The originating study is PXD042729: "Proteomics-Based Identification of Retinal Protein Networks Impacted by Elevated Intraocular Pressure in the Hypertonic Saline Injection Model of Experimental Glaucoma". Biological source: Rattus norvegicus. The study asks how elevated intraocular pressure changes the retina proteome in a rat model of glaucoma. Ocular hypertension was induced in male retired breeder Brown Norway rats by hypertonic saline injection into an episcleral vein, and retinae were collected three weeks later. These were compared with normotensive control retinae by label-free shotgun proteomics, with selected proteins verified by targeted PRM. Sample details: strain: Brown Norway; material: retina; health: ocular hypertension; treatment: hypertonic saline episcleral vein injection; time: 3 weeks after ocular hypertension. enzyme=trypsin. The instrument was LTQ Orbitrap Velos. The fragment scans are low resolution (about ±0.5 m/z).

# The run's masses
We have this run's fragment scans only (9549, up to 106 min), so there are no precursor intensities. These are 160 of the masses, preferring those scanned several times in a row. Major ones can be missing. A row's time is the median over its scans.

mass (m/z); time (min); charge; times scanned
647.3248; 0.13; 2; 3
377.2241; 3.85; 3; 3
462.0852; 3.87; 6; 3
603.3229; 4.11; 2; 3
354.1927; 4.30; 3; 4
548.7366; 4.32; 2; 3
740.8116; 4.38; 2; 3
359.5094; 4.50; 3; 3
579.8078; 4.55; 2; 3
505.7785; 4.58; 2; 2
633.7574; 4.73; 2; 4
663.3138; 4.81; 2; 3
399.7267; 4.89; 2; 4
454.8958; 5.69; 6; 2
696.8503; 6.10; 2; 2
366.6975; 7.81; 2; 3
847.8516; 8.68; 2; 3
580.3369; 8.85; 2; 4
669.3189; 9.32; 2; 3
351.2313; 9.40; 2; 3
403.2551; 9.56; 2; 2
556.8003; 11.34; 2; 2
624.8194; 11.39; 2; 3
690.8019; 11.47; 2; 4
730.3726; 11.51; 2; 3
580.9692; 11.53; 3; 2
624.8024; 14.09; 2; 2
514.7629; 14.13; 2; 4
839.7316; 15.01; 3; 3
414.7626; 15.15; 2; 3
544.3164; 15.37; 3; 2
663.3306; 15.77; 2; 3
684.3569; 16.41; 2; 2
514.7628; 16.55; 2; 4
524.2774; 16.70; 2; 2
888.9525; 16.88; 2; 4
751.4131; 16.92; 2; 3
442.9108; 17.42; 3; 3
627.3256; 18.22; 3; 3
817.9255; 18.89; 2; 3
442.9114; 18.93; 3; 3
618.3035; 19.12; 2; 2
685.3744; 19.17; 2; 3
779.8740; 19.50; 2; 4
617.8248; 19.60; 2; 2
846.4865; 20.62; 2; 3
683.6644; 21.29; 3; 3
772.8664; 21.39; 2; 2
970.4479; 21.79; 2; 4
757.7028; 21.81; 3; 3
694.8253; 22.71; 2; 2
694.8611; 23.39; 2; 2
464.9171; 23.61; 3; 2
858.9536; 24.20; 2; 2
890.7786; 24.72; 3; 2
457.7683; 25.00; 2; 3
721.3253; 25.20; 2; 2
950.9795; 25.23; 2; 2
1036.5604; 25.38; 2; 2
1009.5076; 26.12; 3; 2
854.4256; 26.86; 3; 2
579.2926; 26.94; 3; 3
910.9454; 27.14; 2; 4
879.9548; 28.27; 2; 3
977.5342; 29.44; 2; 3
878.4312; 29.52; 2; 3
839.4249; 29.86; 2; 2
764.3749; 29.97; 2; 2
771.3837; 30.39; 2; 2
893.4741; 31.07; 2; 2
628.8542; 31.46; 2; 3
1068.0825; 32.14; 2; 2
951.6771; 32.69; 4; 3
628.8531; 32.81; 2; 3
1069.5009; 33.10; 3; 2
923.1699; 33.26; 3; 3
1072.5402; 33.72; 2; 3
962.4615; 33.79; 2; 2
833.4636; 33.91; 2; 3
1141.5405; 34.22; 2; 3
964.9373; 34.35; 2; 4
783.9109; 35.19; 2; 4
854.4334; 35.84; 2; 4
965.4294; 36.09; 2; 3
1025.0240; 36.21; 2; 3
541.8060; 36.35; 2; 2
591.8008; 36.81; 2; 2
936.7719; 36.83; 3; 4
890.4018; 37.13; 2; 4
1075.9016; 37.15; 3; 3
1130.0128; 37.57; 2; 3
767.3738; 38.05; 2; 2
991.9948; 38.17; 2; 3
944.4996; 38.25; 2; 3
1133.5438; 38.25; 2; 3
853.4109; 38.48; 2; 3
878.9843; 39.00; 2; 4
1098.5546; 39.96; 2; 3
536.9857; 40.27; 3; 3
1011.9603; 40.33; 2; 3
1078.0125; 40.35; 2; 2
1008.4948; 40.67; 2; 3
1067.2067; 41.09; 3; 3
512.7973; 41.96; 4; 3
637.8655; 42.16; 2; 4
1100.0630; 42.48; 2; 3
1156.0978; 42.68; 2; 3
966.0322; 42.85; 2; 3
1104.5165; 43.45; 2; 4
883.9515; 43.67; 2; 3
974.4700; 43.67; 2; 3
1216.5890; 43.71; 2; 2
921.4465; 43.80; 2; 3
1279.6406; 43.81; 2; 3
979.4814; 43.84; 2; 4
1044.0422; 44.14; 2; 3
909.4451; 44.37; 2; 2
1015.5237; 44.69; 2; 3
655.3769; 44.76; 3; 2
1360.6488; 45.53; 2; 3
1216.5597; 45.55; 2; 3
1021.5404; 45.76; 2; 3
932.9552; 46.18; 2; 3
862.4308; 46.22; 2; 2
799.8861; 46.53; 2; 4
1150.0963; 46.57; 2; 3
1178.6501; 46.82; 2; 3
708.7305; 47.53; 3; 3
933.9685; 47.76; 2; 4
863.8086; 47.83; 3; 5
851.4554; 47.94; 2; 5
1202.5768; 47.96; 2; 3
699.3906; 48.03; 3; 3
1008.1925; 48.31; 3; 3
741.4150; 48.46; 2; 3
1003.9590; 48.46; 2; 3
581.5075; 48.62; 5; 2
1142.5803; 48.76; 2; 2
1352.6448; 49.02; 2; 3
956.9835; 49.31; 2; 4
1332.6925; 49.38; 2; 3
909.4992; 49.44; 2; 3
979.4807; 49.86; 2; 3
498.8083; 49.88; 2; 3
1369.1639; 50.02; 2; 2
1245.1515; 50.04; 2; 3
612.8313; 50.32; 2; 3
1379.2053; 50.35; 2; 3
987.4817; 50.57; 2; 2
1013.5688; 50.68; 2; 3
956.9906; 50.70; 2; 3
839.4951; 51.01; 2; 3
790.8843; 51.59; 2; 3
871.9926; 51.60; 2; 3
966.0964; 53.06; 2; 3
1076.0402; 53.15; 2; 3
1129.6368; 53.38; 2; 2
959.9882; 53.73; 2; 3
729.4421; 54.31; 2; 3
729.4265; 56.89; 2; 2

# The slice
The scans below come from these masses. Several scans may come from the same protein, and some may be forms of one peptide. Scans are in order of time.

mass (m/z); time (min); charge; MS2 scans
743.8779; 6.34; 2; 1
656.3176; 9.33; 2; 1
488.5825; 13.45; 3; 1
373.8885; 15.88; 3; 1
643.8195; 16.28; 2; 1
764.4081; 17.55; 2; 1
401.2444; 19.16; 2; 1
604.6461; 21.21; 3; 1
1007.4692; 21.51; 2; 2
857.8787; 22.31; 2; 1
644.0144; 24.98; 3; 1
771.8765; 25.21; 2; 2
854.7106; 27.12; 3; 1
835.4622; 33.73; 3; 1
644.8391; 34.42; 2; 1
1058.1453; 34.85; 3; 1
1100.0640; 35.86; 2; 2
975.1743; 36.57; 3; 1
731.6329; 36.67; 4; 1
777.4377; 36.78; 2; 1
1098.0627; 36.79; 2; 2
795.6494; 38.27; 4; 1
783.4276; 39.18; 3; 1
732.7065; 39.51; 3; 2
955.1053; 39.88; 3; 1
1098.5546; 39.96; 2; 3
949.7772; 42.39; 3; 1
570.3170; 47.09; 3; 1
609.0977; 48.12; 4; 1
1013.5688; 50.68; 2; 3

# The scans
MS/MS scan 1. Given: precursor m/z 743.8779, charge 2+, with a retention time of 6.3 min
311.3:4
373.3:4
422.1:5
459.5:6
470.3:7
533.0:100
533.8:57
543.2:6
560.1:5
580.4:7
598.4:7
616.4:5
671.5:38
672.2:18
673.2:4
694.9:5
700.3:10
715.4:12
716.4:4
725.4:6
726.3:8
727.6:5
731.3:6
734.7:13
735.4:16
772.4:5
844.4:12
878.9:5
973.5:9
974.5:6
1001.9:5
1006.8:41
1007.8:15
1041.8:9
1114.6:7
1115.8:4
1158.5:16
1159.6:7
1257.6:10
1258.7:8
Peptide candidates:
* TKVGQEEPSSAPTR (0.90)
Source protein: Calcium-binding protein 4 (Cabp4, A6HYU1)
Explained peaks: 1158.5: y11 | 734.7: prec-H2O++ | 715.4: y7 | 844.4: y8 | 1257.6: y12 | 973.5: y9 | 1258.7: y12 iso1 | 1159.6: y11 iso1 | 1114.6: b11 | 974.5: y9 iso1 | 772.4: b7 | 373.3: y3 | 716.4: y7 iso1 | 311.3: b3-H2O

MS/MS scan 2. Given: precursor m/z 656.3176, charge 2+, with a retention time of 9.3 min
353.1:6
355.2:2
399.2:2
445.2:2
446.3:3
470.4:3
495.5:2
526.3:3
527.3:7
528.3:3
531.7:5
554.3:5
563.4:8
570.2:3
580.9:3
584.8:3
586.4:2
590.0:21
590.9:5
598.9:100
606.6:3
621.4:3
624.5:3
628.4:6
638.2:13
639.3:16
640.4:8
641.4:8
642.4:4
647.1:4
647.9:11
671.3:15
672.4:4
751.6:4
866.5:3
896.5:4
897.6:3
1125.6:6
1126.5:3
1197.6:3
Peptide candidates:
* RN[+0.9840]SSPQPQTQAP (0.70)
* RNSSPQ[+0.9840]PQTQAP (0.10)
* another sequence or form (0.20)
Source protein: Purkinje cell protein 2 (Pcp2, A0A8I5ZW35), if the peptide is right
Explained peaks under the best match: 598.9: b11++ | 590.0: b11-H2O++ | 671.3: b6 | 641.4: y6 | 527.3: y5-NH3 | 1125.6: b10 | 896.5: b8 | 672.4: b6 iso1 | 642.4: y6 iso1 | 866.5: y8 | 528.3: y5-NH3 iso1 | 446.3: b4 | 1126.5: b10 iso1 | 897.6: b8 iso1 | 399.2: y4-NH3

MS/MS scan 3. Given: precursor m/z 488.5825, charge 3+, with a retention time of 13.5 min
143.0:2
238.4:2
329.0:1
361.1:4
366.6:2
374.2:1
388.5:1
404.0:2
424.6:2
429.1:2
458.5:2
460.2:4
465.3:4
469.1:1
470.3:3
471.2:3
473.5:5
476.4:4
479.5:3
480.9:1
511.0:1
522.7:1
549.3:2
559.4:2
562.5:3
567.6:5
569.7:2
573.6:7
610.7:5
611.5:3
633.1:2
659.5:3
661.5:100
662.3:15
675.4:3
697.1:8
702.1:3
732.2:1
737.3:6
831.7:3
Peptide candidates:
* AAGEKSC[+57.0215]NC[+57.0215]LLLK (0.90)
Source protein: Alpha-enolase (Eno1, P04764)
Explained peaks: 661.5: y11++ | 697.1: y12++ | 659.5: b12++ | 633.1: y10++

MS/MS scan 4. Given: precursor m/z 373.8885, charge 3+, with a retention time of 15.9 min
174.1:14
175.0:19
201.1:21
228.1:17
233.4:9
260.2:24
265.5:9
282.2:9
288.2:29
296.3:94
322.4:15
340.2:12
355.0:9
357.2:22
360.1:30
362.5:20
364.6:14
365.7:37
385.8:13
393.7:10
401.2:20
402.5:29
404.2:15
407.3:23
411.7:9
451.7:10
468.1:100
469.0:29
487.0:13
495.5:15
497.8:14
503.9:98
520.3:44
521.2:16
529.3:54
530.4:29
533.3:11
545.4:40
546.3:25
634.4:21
Peptide candidates:
* LAKYN[+0.9840]QILR (0.65)
* LAKYNQ[+0.9840]ILR (0.30)
Source protein: Alpha-enolase (Eno1, P04764)
Explained peaks under the best match: 468.1: y7++ | 503.9: y8++ | 296.3: b5++ | 529.3: y4 | 360.1: b6++ | 288.2: y2 | 401.2: y3 | 175.0: y1 | 404.2: y6++ | 265.5: y4++

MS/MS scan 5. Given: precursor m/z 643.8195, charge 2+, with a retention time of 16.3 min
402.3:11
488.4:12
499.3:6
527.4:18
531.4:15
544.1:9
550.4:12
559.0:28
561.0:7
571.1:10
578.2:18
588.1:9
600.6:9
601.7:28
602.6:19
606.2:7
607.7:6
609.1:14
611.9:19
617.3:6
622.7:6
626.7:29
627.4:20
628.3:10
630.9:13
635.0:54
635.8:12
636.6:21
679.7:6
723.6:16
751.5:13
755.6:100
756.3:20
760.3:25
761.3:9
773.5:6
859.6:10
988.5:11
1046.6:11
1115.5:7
Peptide candidates:
* GIQEVDNEVQR (0.99)
Source protein: ATP-binding cassette, subfamily A (ABC1), member 8a (Abca8a, D3ZCF8)
Explained peaks: 635.0: prec-H2O++ | 559.0: y9++ | 760.3: y6 | 756.3: b7 | 527.4: b5 | 531.4: y4 | 402.3: y3 | 988.5: y8 | 859.6: y7 | 761.3: y6 iso1 | 606.2: y10-H2O++ | 499.3: a5

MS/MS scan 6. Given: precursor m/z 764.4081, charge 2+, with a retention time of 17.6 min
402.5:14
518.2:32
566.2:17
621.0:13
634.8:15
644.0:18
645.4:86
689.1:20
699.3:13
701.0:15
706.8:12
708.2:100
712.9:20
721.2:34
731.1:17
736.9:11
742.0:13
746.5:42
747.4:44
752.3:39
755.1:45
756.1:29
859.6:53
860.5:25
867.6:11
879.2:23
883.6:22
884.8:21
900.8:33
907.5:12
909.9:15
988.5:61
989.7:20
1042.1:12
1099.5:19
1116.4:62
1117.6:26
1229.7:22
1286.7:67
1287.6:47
Compared with scan 5, the neutral mass is about 241.18 Da heavier. Shared peaks include scan 5's y3, y7 and y8.
Peptide candidates:
* IKGIQEVDNEVQR (0.99)
Source protein: ATP-binding cassette, subfamily A (ABC1), member 8a (Abca8a, D3ZCF8)
Explained peaks: 708.2: y12++ | 645.4: y5 | 1286.7: y11 | 1116.4: y9 | 988.5: y8 | 859.6: y7 | 1287.6: y11 iso1 | 755.1: prec-H2O++ | 1117.6: y9 iso1 | 860.5: y7 iso1 | 1229.7: y10 | 883.6: b8 | 989.7: y8 iso1 | 1099.5: y9-NH3 | 644.0: y11++ | 402.5: y3

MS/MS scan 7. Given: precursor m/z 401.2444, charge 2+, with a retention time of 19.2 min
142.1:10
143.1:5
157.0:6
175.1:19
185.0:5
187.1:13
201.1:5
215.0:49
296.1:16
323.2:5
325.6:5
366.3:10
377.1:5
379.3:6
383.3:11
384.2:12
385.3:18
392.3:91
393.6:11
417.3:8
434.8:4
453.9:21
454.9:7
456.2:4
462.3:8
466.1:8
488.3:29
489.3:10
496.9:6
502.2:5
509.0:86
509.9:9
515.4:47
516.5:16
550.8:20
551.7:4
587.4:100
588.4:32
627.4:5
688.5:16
Peptide candidates:
* ITVAELR (0.95)
Source protein: Calcium-binding protein 4 (Cabp4, A6HYU1)
Explained peaks: 587.4: y5 | 392.3: prec-H2O++ | 215.0: b2 | 588.4: y5 iso1 | 488.3: y4 | 175.1: y1 | 385.3: b4 | 296.1: b3-H2O | 688.5: y6 | 187.1: a2 | 489.3: y4 iso1 | 417.3: y3 | 627.4: b6

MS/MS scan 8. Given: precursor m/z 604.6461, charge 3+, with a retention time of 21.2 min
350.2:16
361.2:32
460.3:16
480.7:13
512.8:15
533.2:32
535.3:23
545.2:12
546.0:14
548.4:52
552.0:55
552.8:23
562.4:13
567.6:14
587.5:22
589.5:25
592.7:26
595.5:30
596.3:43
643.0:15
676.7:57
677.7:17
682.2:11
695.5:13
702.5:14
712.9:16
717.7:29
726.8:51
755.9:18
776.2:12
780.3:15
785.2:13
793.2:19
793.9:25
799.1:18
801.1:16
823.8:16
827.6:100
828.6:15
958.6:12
Peptide candidates:
* SAGPPRTGELEQEVVSR (0.99)
Source protein: a variant or close relative of Drebrin-like protein (Dbnl, Q9JHL4)
Explained peaks: 827.6: y15++ | 676.7: b13++ | 552.0: y15+++ | 548.4: b11++ | 726.8: b14++ | 361.2: y3 | 533.2: y14+++ | 717.7: b14-H2O++ or y6 | 589.5: y5 | 799.1: y14++ | 460.3: y4 | 480.7: y8++ | 545.2: y9++ | 776.2: b15++

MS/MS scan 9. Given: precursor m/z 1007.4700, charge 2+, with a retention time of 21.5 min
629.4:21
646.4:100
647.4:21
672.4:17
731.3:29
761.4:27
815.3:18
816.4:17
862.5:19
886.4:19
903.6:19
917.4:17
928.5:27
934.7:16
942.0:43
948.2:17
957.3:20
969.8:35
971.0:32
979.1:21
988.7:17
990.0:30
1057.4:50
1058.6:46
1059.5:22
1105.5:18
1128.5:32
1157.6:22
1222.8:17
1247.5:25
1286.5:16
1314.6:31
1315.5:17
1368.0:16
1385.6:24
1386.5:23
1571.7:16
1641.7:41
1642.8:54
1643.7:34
Peptide candidates:
* LGKSN[+0.9840]QVEAEAADAGQAPEAG (0.60)
* LGKSNQ[+0.9840]VEAEAADAGQAPEAG (0.25)
* another sequence or form (0.15)
Source protein: Peripherin-2 (Prph2, P17438)
Explained peaks under the best match: 1057.4: b10 | 942.0: y20-H2O++ | 1641.7: b17 | 1128.5: b11 | 1314.6: b13 | 928.5: b9 | 1385.6: y15 | 1386.5: y15 iso1 | 1157.6: y13 | 629.4: b6 or y7 | 957.3: y11 | 886.4: y10 | 815.3: y9 | 1315.5: b13 iso1 | 1286.5: y14

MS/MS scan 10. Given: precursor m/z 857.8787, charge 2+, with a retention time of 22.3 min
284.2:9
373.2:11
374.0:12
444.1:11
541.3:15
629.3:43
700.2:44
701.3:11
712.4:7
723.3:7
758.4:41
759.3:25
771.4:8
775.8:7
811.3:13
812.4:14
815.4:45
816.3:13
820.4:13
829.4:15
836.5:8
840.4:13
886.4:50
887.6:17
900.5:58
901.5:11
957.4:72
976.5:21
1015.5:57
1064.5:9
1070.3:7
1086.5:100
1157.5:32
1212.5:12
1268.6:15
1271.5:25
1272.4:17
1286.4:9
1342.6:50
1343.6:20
Peptide candidates:
* SNQVEAEAADAGQAPEAG (0.99)
Source protein: Peripherin-2 (Prph2, P17438)
Explained peaks: 1086.5: y12 | 957.4: y11 | 900.5: b9 | 1015.5: b10 | 1342.6: b14 | 886.4: y10 | 815.4: y9 | 700.2: y8 | 629.3: y7 or b6 | 758.4: b7 | 1157.5: y13 | 1271.5: b13 | 759.3: b7 iso1 | 1343.6: b14 iso1 | 887.6: y10 iso1 | 1272.4: b13 iso1 | 1268.6: y14-H2O | 541.3: b5-NH3 | 829.4: b8 | 812.4: b8-NH3 | 816.3: y9 iso1 | 811.3: b8-H2O | 373.2: y4 | 701.3: y8 iso1 | 901.5: b9 iso1 | 444.1: y5

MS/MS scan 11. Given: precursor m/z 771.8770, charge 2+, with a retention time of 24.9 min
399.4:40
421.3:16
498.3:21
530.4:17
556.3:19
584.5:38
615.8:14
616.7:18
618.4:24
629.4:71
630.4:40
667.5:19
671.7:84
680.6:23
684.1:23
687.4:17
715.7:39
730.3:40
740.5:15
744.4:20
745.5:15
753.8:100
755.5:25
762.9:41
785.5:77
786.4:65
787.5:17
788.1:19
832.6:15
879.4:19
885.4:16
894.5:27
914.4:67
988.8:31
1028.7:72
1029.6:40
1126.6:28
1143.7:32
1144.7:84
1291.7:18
Peptide candidates:
* [-17.0265]-QVTGEMTPPLHGHR (0.90)
Source protein: Roundabout homolog 3 (Robo3, A0A8I6AJI9)
Explained peaks: 629.4: b6 | 914.4: y8 | 762.9: prec-H2O++ | 730.3: b7 | 498.3: b5 | 616.7: y11++ or b12++

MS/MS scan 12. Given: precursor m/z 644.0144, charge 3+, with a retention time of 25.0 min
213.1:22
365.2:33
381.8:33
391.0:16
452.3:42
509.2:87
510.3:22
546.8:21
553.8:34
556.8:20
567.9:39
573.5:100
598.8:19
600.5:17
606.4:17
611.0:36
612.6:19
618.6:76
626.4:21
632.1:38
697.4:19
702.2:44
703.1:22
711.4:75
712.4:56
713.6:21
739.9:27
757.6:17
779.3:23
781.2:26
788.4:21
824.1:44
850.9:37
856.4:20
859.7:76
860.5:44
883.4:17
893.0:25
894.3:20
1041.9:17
Peptide candidates:
* IVAPGKGILAADESVGSM[+15.9949]AK (0.90)
Source protein: Fructose-bisphosphate aldolase C (Aldoc, P09117)
Explained peaks: 573.5: y18+++ | 509.2: y5 | 859.7: y18++ | 618.6: b13++ | 711.4: b15++ | 824.1: y17++ | 452.3: y4 | 553.8: b12++ | 365.2: y3 | 739.9: b16++ | 510.3: y5 iso1 | 213.1: b2 | 606.4: b7-NH3 or y19+++ | 883.4: b19-H2O++

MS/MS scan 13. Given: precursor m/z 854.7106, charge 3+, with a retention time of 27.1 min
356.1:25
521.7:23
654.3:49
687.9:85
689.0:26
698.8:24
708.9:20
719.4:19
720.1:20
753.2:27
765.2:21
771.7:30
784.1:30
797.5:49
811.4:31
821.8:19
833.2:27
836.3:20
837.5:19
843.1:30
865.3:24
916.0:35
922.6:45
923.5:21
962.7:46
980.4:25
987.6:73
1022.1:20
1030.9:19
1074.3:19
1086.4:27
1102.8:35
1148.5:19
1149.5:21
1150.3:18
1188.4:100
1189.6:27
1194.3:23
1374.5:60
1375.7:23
Peptide candidates:
* SDRVFNNPEEPEGEDEDVSLER (0.90)
Source protein: ATP-binding cassette, subfamily A (ABC1), member 8a (Abca8a, D3ZCF8)
Explained peaks: 1188.4: b10 | 687.9: y12++ | 1374.5: y12 | 922.6: y16++ | 1102.8: y19++ | 833.2: b7 | 1189.6: b10 iso1 | 980.4: b17++ | 865.3: y15++ | 698.8: b12-H2O++ | 1194.3: b21++ | 719.4: b6 | 1148.5: y10

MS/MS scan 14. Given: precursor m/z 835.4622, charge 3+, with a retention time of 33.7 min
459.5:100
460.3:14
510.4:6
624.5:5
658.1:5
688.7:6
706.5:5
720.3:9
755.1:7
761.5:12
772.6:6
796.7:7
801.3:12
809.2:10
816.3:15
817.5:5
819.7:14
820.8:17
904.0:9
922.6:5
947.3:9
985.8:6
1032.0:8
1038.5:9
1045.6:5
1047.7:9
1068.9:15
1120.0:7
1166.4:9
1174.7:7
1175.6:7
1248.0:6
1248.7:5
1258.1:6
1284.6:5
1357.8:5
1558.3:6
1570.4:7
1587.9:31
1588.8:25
Peptide candidates:
* RPGTLSPQPLLSPQDPAALSFRR (0.90)
Source protein: Purkinje cell protein 2 (Pcp2, A0A8I5ZW35)
Explained peaks: 459.5: y8++ | 1587.9: b15 | 1588.8: b15 iso1 | 820.8: y7 | 819.7: b8-H2O | 1038.5: y19-H2O++ | 947.3: y17++ | 1047.7: b10 | 1174.7: y22++ | 1248.0: b12 | 624.5: b12++

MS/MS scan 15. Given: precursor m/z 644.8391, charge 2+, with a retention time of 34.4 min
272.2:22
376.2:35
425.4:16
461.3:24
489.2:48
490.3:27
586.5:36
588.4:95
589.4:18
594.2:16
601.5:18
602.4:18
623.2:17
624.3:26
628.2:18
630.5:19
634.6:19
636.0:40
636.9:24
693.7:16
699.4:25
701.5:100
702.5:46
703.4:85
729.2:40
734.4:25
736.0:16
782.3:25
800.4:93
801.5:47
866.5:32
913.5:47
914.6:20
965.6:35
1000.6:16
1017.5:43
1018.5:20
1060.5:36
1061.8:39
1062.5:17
Peptide candidates:
* GDVSNDVLLTGAK (0.90)
Source protein: Gliomedin (Gldn, Q80WL1)
Explained peaks: 701.5: y7 | 800.4: b8 | 489.2: y5 | 801.5: b8 iso1 | 913.5: b9 | 702.5: y7 iso1 | 1017.5: y10 | 636.0: prec-H2O++ | 376.2: y4 | 272.2: b3 | 914.6: b9 iso1 | 1018.5: y10 iso1 | 602.4: y6 | 1000.6: y10-NH3

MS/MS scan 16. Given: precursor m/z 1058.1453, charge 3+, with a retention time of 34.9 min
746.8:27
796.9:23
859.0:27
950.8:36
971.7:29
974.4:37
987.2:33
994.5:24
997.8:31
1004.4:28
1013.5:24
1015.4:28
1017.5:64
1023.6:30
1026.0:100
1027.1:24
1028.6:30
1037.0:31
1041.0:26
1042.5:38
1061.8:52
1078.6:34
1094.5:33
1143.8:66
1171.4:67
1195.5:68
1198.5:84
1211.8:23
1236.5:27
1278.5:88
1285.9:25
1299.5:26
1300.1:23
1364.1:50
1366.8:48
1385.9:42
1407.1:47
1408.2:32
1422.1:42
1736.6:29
Peptide candidates:
* AEMN[+0.9840]GLAAQGKYEGSGDGGAAAQSLYVANHAY (0.75)
* another sequence or form (0.25)
Source protein: Fructose-bisphosphate aldolase C (Aldoc, P09117), if the peptide is right
Explained peaks: 1143.8: y23++ | 1364.1: y28++ | 974.4: b30+++ | 950.8: y8 | 1236.5: y11

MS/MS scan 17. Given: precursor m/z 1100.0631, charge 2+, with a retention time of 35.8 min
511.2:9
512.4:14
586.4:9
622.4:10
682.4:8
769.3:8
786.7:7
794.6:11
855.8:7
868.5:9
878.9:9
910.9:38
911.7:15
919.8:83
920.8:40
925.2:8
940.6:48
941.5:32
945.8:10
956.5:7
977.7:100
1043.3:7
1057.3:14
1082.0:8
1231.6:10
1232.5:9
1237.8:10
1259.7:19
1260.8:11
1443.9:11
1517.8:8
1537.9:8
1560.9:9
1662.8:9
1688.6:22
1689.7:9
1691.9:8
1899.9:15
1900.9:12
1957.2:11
Peptide candidates:
* MDDQRVTVNSLPGFQPIGPK (0.90)
Source protein: Purkinje cell protein 2 (Pcp2, A0A8I5ZW35)
Explained peaks: 919.8: y17++ | 940.6: y9 | 910.9: y17-H2O++ | 941.5: y9 iso1 | 1259.7: b11 | 1260.8: b11 iso1 | 1231.6: a11 | 622.4: y6-NH3 | 1237.8: y12-NH3 | 511.2: y5 | 1560.9: b14 | 769.3: y7-NH3 | 1691.9: y16-H2O | 786.7: y7 | 855.8: y16++

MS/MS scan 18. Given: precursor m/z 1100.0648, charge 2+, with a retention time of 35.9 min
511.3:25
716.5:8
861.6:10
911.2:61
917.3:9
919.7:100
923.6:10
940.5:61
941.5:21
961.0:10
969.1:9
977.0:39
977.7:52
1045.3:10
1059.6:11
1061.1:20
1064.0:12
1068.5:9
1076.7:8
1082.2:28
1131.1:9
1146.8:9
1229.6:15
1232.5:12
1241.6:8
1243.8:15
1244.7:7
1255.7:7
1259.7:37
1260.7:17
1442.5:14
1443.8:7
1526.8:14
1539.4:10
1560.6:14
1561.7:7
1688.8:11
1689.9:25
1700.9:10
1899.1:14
Same precursor as scan 17 and at about the same time. The peaks in common include scan 17's b11, b14, y5, y9 and y17++.
Peptide candidates:
* MDDQRVTVNSLPGFQPIGPK (0.90)
Source protein: Purkinje cell protein 2 (Pcp2, A0A8I5ZW35)
Explained peaks: 919.7: y17++ | 940.5: y9 | 977.0: y18++ | 1259.7: b11 | 511.3: y5 | 941.5: y9 iso1 | 1260.7: b11 iso1 | 1560.6: b14 | 1899.1: b17 | 1059.6: b9 | 1688.8: b15 | 923.6: y9-NH3 | 917.3: a8 | 1146.8: b10 | 1241.6: b11-H2O | 1561.7: b14 iso1

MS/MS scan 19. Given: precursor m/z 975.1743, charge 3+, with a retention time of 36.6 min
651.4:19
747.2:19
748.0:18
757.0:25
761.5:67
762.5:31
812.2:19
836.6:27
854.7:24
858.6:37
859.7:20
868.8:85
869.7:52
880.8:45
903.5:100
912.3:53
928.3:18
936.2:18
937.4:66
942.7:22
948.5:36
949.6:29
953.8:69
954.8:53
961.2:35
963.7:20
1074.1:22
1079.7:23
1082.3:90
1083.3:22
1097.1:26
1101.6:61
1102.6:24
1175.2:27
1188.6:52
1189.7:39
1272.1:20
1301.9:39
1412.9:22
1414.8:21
Peptide candidates:
* DGM[+15.9949]QKRPGTLSPQPLLSPQDPAALSFR (0.60)
* another sequence or form (0.40)
Source protein: Purkinje cell protein 2 (Pcp2, A0A8I5ZW35), if the peptide is right
Explained peaks: 1082.3: b20++ | 761.5: y7 | 1101.6: y10 | 912.3: b17++ or y17++ | 1188.6: y11 | 1189.7: y11 iso1 | 1301.9: b25++ or y12 | 762.5: y7 iso1 | 1102.6: y10 iso1 | 1412.9: b13 | 1414.8: y13 | 651.4: y12++

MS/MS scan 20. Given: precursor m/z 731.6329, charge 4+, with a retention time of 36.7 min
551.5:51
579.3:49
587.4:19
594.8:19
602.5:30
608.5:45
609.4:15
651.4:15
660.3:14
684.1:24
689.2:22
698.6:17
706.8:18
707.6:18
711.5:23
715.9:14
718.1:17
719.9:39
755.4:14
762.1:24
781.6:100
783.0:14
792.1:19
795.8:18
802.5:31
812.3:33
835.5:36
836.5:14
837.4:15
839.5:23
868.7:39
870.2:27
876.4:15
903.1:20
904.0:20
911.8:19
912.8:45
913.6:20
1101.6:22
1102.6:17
Peptide candidates:
* DGM[+15.9949]QKRPGTLSPQPLLSPQDPAALSFR (0.90)
Source protein: Purkinje cell protein 2 (Pcp2, A0A8I5ZW35)
Explained peaks: 579.3: b16+++ | 608.5: b17+++ | 912.8: y17++ | 868.7: b16++ or y16++ | 812.3: b15++ | 1101.6: y10 | 594.8: y11++ or b11++ | 706.8: b13++ | 1102.6: y10 iso1 | 876.4: y8 | 651.4: y12++ | 755.4: b14++

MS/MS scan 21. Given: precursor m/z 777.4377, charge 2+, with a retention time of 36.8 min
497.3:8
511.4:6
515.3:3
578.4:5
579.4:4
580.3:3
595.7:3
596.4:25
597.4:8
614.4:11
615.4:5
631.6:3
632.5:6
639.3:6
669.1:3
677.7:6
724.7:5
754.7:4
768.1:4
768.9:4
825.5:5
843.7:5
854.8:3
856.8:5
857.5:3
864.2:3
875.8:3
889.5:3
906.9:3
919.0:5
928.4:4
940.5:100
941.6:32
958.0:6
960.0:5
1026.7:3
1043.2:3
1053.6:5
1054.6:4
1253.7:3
Relative to scan 17, the neutral mass is about 645.25 Da lighter. Recurring here: that scan's y5 and y9. Shifted by that mass: that scan's b11 to 614.4 (b6 here).
Peptide candidates:
* VTVNSLPGFQPIGPK (0.99)
Source protein: Purkinje cell protein 2 (Pcp2, A0A8I5ZW35)
Explained peaks: 940.5: y9 | 941.6: y9 iso1 | 596.4: b6-H2O | 614.4: b6 | 511.4: y5 | 639.3: y6 | 1053.6: y10 | 825.5: y8-H2O | 615.4: b6 iso1 | 1054.6: y10 iso1 | 1253.7: b12

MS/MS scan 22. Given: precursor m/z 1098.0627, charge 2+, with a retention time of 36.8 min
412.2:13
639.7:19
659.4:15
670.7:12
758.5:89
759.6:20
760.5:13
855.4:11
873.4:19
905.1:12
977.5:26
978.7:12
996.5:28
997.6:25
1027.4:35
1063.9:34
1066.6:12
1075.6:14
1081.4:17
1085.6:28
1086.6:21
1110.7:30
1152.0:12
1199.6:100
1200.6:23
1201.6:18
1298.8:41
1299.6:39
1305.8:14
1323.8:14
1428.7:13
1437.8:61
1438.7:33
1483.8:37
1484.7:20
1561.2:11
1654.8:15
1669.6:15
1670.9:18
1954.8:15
Peptide candidates:
* AAVNGLWGKVNPDDVGGEALGR (0.90)
Source protein: Hemoglobin subunit beta-1 (Hbb, P02091) (or a close relative)
Explained peaks: 1199.6: y12 | 758.5: y8 | 1437.8: b14 | 1298.8: y13 | 1299.6: y13 iso1 | 1483.8: y15 | 1027.4: y20++ | 1438.7: b14 iso1 | 1110.7: b11 | 996.5: b10 | 1085.6: y11 | 977.5: y19++ | 1200.6: y12 iso1 | 1086.6: y11 iso1 | 759.6: y8 iso1 | 1484.7: y15 iso1 | 873.4: y9 | 659.4: y7 | 1305.8: b13-NH3 | 855.4: y9-H2O

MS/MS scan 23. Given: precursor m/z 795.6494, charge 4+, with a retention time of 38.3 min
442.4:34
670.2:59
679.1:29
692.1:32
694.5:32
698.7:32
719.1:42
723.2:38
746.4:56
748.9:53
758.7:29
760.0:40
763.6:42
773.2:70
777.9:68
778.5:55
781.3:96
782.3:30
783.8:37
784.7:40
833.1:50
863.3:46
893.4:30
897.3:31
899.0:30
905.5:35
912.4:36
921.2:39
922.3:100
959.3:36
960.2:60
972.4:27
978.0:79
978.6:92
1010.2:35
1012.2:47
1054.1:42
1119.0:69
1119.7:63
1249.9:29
Peptide candidates:
* LGVTADDVKNVIIWGNHSSTQYPDVN[+0.9840]HAK (0.50)
* LGVTADDVKNVIIWGN[+0.9840]HSSTQYPDVNHAK (0.15)
* LGVTADDVKNVIIWGNHSSTQ[+0.9840]YPDVNHAK (0.10)
* another sequence or form (0.25)
Source protein: Malate dehydrogenase, cytoplasmic (Mdh1, O88989), if the peptide is right
Explained peaks under the best match: 781.3: y7 | 978.0: y17++ | 1119.0: b21++ | 670.2: b13++ or b19+++ | 833.1: b23+++ | 921.2: y16++ | 723.2: y19+++ | 442.4: b5 | 782.3: y7 iso1

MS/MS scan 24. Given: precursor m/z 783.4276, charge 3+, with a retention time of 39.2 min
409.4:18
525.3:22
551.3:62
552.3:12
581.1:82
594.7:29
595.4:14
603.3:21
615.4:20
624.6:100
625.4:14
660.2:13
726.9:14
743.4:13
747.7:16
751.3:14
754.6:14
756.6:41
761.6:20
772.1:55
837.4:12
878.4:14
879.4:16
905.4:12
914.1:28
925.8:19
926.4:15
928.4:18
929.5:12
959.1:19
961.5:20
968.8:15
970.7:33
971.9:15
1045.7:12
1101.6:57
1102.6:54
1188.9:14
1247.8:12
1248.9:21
Peptide candidates:
* RPGTLSPQPLLSPQDPAALSFR (0.90)
Source protein: Purkinje cell protein 2 (Pcp2, A0A8I5ZW35)
Explained peaks: 624.6: b12++ | 581.1: b11++ | 551.3: y10++ | 1101.6: y10 | 756.6: y14++ | 970.7: b19++ | 914.1: b18++ | 525.3: b5 | 615.4: b12-H2O++ | 761.6: y7 | 409.4: y3 | 747.7: y14-H2O++ | 878.4: b17++ | 743.4: y7-H2O | 837.4: b8 | 1247.8: b12

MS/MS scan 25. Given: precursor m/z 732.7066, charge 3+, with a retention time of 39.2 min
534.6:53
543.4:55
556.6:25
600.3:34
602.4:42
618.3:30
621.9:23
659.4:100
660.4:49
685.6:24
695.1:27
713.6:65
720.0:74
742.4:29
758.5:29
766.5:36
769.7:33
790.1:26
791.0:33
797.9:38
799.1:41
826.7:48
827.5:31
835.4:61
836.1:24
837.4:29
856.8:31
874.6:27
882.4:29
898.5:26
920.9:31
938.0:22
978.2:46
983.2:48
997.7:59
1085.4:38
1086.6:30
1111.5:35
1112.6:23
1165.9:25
Peptide candidates:
* AAVN[+0.9840]GLWGKVNPDDVGGEALGR (0.85)
* another sequence or form (0.15)
Source protein: Hemoglobin subunit beta-1 (Hbb, P02091) (or a close relative)
Explained peaks: 659.4: y7 | 720.0: b14++ | 713.6: b7 or y14++ | 835.4: y16++ | 997.7: b10 | 543.4: y11++ | 660.4: y7 iso1 | 983.2: b20++ | 826.7: b17++ | 978.2: y19++ | 602.4: y6 | 797.9: b16++ | 1111.5: b11 | 600.3: y12++ | 769.7: b15++ | 920.9: y18++ | 758.5: y8 | 742.4: y15++ or a8 | 898.5: b9 | 556.6: b11++ | 685.6: y20+++ | 1112.6: b11 iso1

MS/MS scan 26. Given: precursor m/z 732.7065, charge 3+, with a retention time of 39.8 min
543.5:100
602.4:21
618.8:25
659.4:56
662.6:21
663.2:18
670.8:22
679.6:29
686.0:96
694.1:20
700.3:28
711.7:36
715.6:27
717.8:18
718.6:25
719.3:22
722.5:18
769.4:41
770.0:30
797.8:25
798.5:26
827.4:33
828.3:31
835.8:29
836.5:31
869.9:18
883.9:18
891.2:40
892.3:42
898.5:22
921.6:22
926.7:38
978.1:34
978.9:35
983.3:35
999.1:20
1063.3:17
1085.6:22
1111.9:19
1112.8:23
The same precursor as scan 25. Recurring here: scan 25's b15++, b16++, b20++, y6, y7, y11++, y16++ and y19++.
Peptide candidates:
* AAVN[+0.9840]GLWGKVNPDDVGGEALGR (0.80)
* AAVNGLWGKVN[+0.9840]PDDVGGEALGR (0.10)
Source protein: Hemoglobin subunit beta-1 (Hbb, P02091) (or a close relative)
Explained peaks under the best match: 543.5: y11++ | 659.4: y7 | 892.3: y17++ | 769.4: b15++ | 891.2: b18++ | 926.7: b19++ | 983.3: b20++ | 978.1: y19++ | 835.8: y16++ | 797.8: b16++ | 898.5: b9 | 1085.6: y11 | 662.6: b13++ | 602.4: y6 | 1063.3: y21++

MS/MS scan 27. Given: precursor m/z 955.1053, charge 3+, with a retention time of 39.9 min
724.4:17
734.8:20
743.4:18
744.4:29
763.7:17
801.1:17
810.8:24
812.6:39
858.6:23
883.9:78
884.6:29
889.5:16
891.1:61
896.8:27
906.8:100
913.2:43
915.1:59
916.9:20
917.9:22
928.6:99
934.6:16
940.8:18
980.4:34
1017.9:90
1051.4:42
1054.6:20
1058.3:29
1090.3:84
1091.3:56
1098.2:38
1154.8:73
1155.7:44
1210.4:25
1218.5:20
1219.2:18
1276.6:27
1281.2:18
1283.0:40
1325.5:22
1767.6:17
Peptide candidates:
* AGSPDQEGFFNLLSHVQGDRM[+15.9949]EEQR (0.90)
Source protein: Purkinje cell protein 2 (Pcp2, A0A8I5ZW35)
Explained peaks: 1090.3: y18++ | 1154.8: y19++ | 744.4: y12++ | 1218.5: y20++ | 1281.2: b23++ | 724.4: b8-H2O | 801.1: y13++ or b15++ | 889.5: b9

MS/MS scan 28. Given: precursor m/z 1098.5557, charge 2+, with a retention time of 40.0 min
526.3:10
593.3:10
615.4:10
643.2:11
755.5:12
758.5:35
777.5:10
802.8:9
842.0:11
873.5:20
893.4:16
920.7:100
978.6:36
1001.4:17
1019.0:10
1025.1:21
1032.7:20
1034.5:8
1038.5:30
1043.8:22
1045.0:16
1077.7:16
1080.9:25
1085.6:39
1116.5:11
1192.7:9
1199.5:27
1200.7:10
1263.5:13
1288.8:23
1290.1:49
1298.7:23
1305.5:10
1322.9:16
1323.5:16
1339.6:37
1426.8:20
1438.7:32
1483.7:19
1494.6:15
Compared with scan 22, the neutral mass is about 0.99 Da heavier. The peaks in common include that scan's y8, y9, y11, y12, y13 and y15.
Peptide candidates:
* AAVN[+0.9840]GLWGKVNPDDVGGEALGR (0.85)
* another sequence or form (0.15)
Source protein: Hemoglobin subunit beta-1 (Hbb, P02091) (or a close relative)
Explained peaks: 920.7: y18++ | 1085.6: y11 | 758.5: y8 | 1438.7: b14 | 1199.5: y12 | 1298.7: y13 | 1426.8: y14 | 873.5: y9 | 1483.7: y15 | 1200.7: y12 iso1

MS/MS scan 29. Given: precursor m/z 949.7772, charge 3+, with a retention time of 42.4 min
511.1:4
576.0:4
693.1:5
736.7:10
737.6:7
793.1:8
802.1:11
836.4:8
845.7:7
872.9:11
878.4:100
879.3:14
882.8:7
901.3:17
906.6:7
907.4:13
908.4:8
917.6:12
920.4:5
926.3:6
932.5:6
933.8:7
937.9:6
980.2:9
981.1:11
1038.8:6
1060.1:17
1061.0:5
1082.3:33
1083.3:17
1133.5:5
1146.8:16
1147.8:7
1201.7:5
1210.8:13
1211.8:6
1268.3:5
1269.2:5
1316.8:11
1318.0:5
Against scan 27, this peptide measures about 15.98 Da lighter. Moved by the same mass, divided by the ion's charge: that scan's y12++ to 736.7, y18++ to 1082.3, y19++ to 1146.8, y20++ to 1210.8.
Peptide candidates:
* AGSPDQEGFFNLLSHVQGDRMEEQR (0.90)
Source protein: Purkinje cell protein 2 (Pcp2, A0A8I5ZW35)
Explained peaks: 878.4: y22+++ | 1082.3: y18++ | 901.3: y23-H2O+++ | 1146.8: y19++ | 1210.8: y20++ | 907.4: y23+++ | 1316.8: y22++ | 736.7: y12++ | 980.2: y16++ | 793.1: y13++ | 906.6: y15++ | 926.3: y24+++ | 1201.7: y20-H2O++ | 1268.3: y21++ | 1133.5: b11-NH3 | 693.1: y11++

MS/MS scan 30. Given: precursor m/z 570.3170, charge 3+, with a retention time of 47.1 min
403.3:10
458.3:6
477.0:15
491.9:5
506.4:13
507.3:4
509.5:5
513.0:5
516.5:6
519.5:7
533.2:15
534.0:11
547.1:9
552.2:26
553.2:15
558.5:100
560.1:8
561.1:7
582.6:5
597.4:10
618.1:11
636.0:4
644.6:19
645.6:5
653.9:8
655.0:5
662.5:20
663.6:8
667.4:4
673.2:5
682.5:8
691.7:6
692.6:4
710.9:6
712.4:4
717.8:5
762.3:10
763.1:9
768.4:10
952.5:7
Peptide candidates:
* SSTAQAAVHVIAGLLDR (0.99)
Source protein: Secernin-2 (Scrn2, Q6AYR8)
Explained peaks: 644.6: y6 | 533.2: b11++ | 477.0: b10++ | 618.1: y12++ | 403.3: y3 | 768.4: y15++ or b16++ | 597.4: b13++ | 547.1: y10++ | 653.9: b14++ | 560.1: b12-H2O++ | 952.5: b10 | 516.5: y4 | 458.3: b5-NH3 | 717.8: y14++ | 645.6: y6 iso1 | 582.6: y11++

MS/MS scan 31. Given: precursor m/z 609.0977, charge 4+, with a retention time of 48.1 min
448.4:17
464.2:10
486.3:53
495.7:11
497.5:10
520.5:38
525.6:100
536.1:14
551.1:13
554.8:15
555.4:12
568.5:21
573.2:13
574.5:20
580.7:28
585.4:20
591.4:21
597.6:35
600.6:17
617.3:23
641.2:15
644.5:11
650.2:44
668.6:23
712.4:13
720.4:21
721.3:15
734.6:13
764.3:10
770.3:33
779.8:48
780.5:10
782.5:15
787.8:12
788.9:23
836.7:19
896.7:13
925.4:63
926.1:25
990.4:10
Peptide candidates:
* [+42.0106]-AALKDQLIVNLLKEEQVPQNK (0.90)
Source protein: L-lactate dehydrogenase A chain (Ldha, P04642)
Explained peaks: 925.4: b16++ | 486.3: y4 | 650.2: b17+++ | 770.3: y13++ | 720.4: y12++ | 585.4: y5 | 448.4: b8++ | 554.8: b10++ | 782.5: b7

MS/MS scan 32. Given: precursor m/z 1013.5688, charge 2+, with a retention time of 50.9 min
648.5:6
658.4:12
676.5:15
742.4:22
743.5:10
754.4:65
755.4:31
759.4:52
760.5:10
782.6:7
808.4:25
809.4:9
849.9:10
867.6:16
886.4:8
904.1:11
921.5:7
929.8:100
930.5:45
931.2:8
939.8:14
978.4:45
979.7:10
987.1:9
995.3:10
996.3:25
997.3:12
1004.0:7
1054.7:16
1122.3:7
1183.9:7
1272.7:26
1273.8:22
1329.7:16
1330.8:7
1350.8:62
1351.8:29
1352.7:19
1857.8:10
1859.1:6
Peptide candidates:
* APPPLSLPLC[+57.0215]ILPPGSGSPR (0.80)
* another sequence or form (0.20)
Source protein: Uncharacterized protein RGD1306215_predicted (Paxx, A6JT64), if the peptide is right
Explained peaks: 929.8: y18++ | 754.4: y8 | 1350.8: y13 | 978.4: y19++ | 755.4: y8 iso1 | 1272.7: b12 | 1273.8: b12 iso1 | 867.6: y9 | 676.5: b7 | 658.4: b7-H2O | 1857.8: y18 | 886.4: b9 | 648.5: a7

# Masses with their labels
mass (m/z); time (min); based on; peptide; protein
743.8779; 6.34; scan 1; TKVGQEEPSSAPTR; Cabp4
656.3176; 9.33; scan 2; RN[+0.9840]SSPQPQTQAP (uncertain); Pcp2, if the peptide is right
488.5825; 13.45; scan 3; AAGEKSC[+57.0215]NC[+57.0215]LLLK; Eno1
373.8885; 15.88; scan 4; LAKYN[+0.9840]QILR (site uncertain); Eno1
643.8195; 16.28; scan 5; GIQEVDNEVQR; Abca8a
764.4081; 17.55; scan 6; IKGIQEVDNEVQR; Abca8a
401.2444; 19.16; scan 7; ITVAELR; Cabp4
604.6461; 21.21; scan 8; SAGPPRTGELEQEVVSR; a variant or close relative of Dbnl
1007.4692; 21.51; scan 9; LGKSN[+0.9840]QVEAEAADAGQAPEAG (site uncertain); Prph2
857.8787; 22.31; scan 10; SNQVEAEAADAGQAPEAG; Prph2
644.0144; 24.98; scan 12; IVAPGKGILAADESVGSM[+15.9949]AK; Aldoc
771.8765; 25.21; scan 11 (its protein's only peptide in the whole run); [-17.0265]-QVTGEMTPPLHGHR; Robo3 (rests on one peptide)
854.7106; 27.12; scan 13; SDRVFNNPEEPEGEDEDVSLER; Abca8a
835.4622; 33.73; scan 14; RPGTLSPQPLLSPQDPAALSFRR; Pcp2
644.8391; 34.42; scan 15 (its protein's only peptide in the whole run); GDVSNDVLLTGAK; Gldn (rests on one peptide)
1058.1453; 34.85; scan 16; AEMN[+0.9840]GLAAQGKYEGSGDGGAAAQSLYVANHAY (uncertain); Aldoc, if the peptide is right
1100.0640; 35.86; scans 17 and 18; MDDQRVTVNSLPGFQPIGPK; Pcp2
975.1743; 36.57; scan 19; DGM[+15.9949]QKRPGTLSPQPLLSPQDPAALSFR (uncertain); Pcp2, if the peptide is right
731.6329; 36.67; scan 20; DGM[+15.9949]QKRPGTLSPQPLLSPQDPAALSFR; Pcp2
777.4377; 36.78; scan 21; VTVNSLPGFQPIGPK; Pcp2
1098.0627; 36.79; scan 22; AAVNGLWGKVNPDDVGGEALGR; Hbb (or a close relative)
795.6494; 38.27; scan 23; LGVTADDVKNVIIWGNHSSTQYPDVN[+0.9840]HAK (only a guess); Mdh1, if the peptide is right
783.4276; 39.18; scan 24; RPGTLSPQPLLSPQDPAALSFR; Pcp2
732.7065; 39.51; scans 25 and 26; AAVN[+0.9840]GLWGKVNPDDVGGEALGR; Hbb (or a close relative)
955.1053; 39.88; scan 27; AGSPDQEGFFNLLSHVQGDRM[+15.9949]EEQR; Pcp2
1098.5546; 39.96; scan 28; AAVN[+0.9840]GLWGKVNPDDVGGEALGR; Hbb (or a close relative)
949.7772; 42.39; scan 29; AGSPDQEGFFNLLSHVQGDRMEEQR; Pcp2
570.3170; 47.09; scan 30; SSTAQAAVHVIAGLLDR; Scrn2
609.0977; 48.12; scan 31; [+42.0106]-AALKDQLIVNLLKEEQVPQNK; Ldha
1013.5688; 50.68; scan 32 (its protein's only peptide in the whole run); APPPLSLPLC[+57.0215]ILPPGSGSPR (uncertain); Paxx, if the peptide is right (rests on one peptide)

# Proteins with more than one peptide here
- Scans 1 and 7: 2 peptides of Calcium-binding protein 4 (Cabp4, A6HYU1). These scans cover residues 72-85 and 222-228 of its 271 residues.
- Scans 3 and 4: 2 peptides of Alpha-enolase (Eno1, P04764). These scans cover residues 331-343 and 404-412 of its 434 residues.
- Scans 5, 6 and 13: 3 peptides of ATP-binding cassette, subfamily A (ABC1), member 8a (Abca8a, D3ZCF8). These scans cover residues 591-603 and 1244-1265 of its 1624 residues.
- Scans 9 and 10: 2 peptides of Peripherin-2 (Prph2, P17438). These scans cover residues 326-346 of its 346 residues.
- Scans 14, 17, 18, 20, 21, 24, 27 and 29: 6 peptides of Purkinje cell protein 2 (Pcp2, A0A8I5ZW35). These scans cover residues 53-77 and 113-160 of its 171 residues. Scans 2 and 19 may belong here too.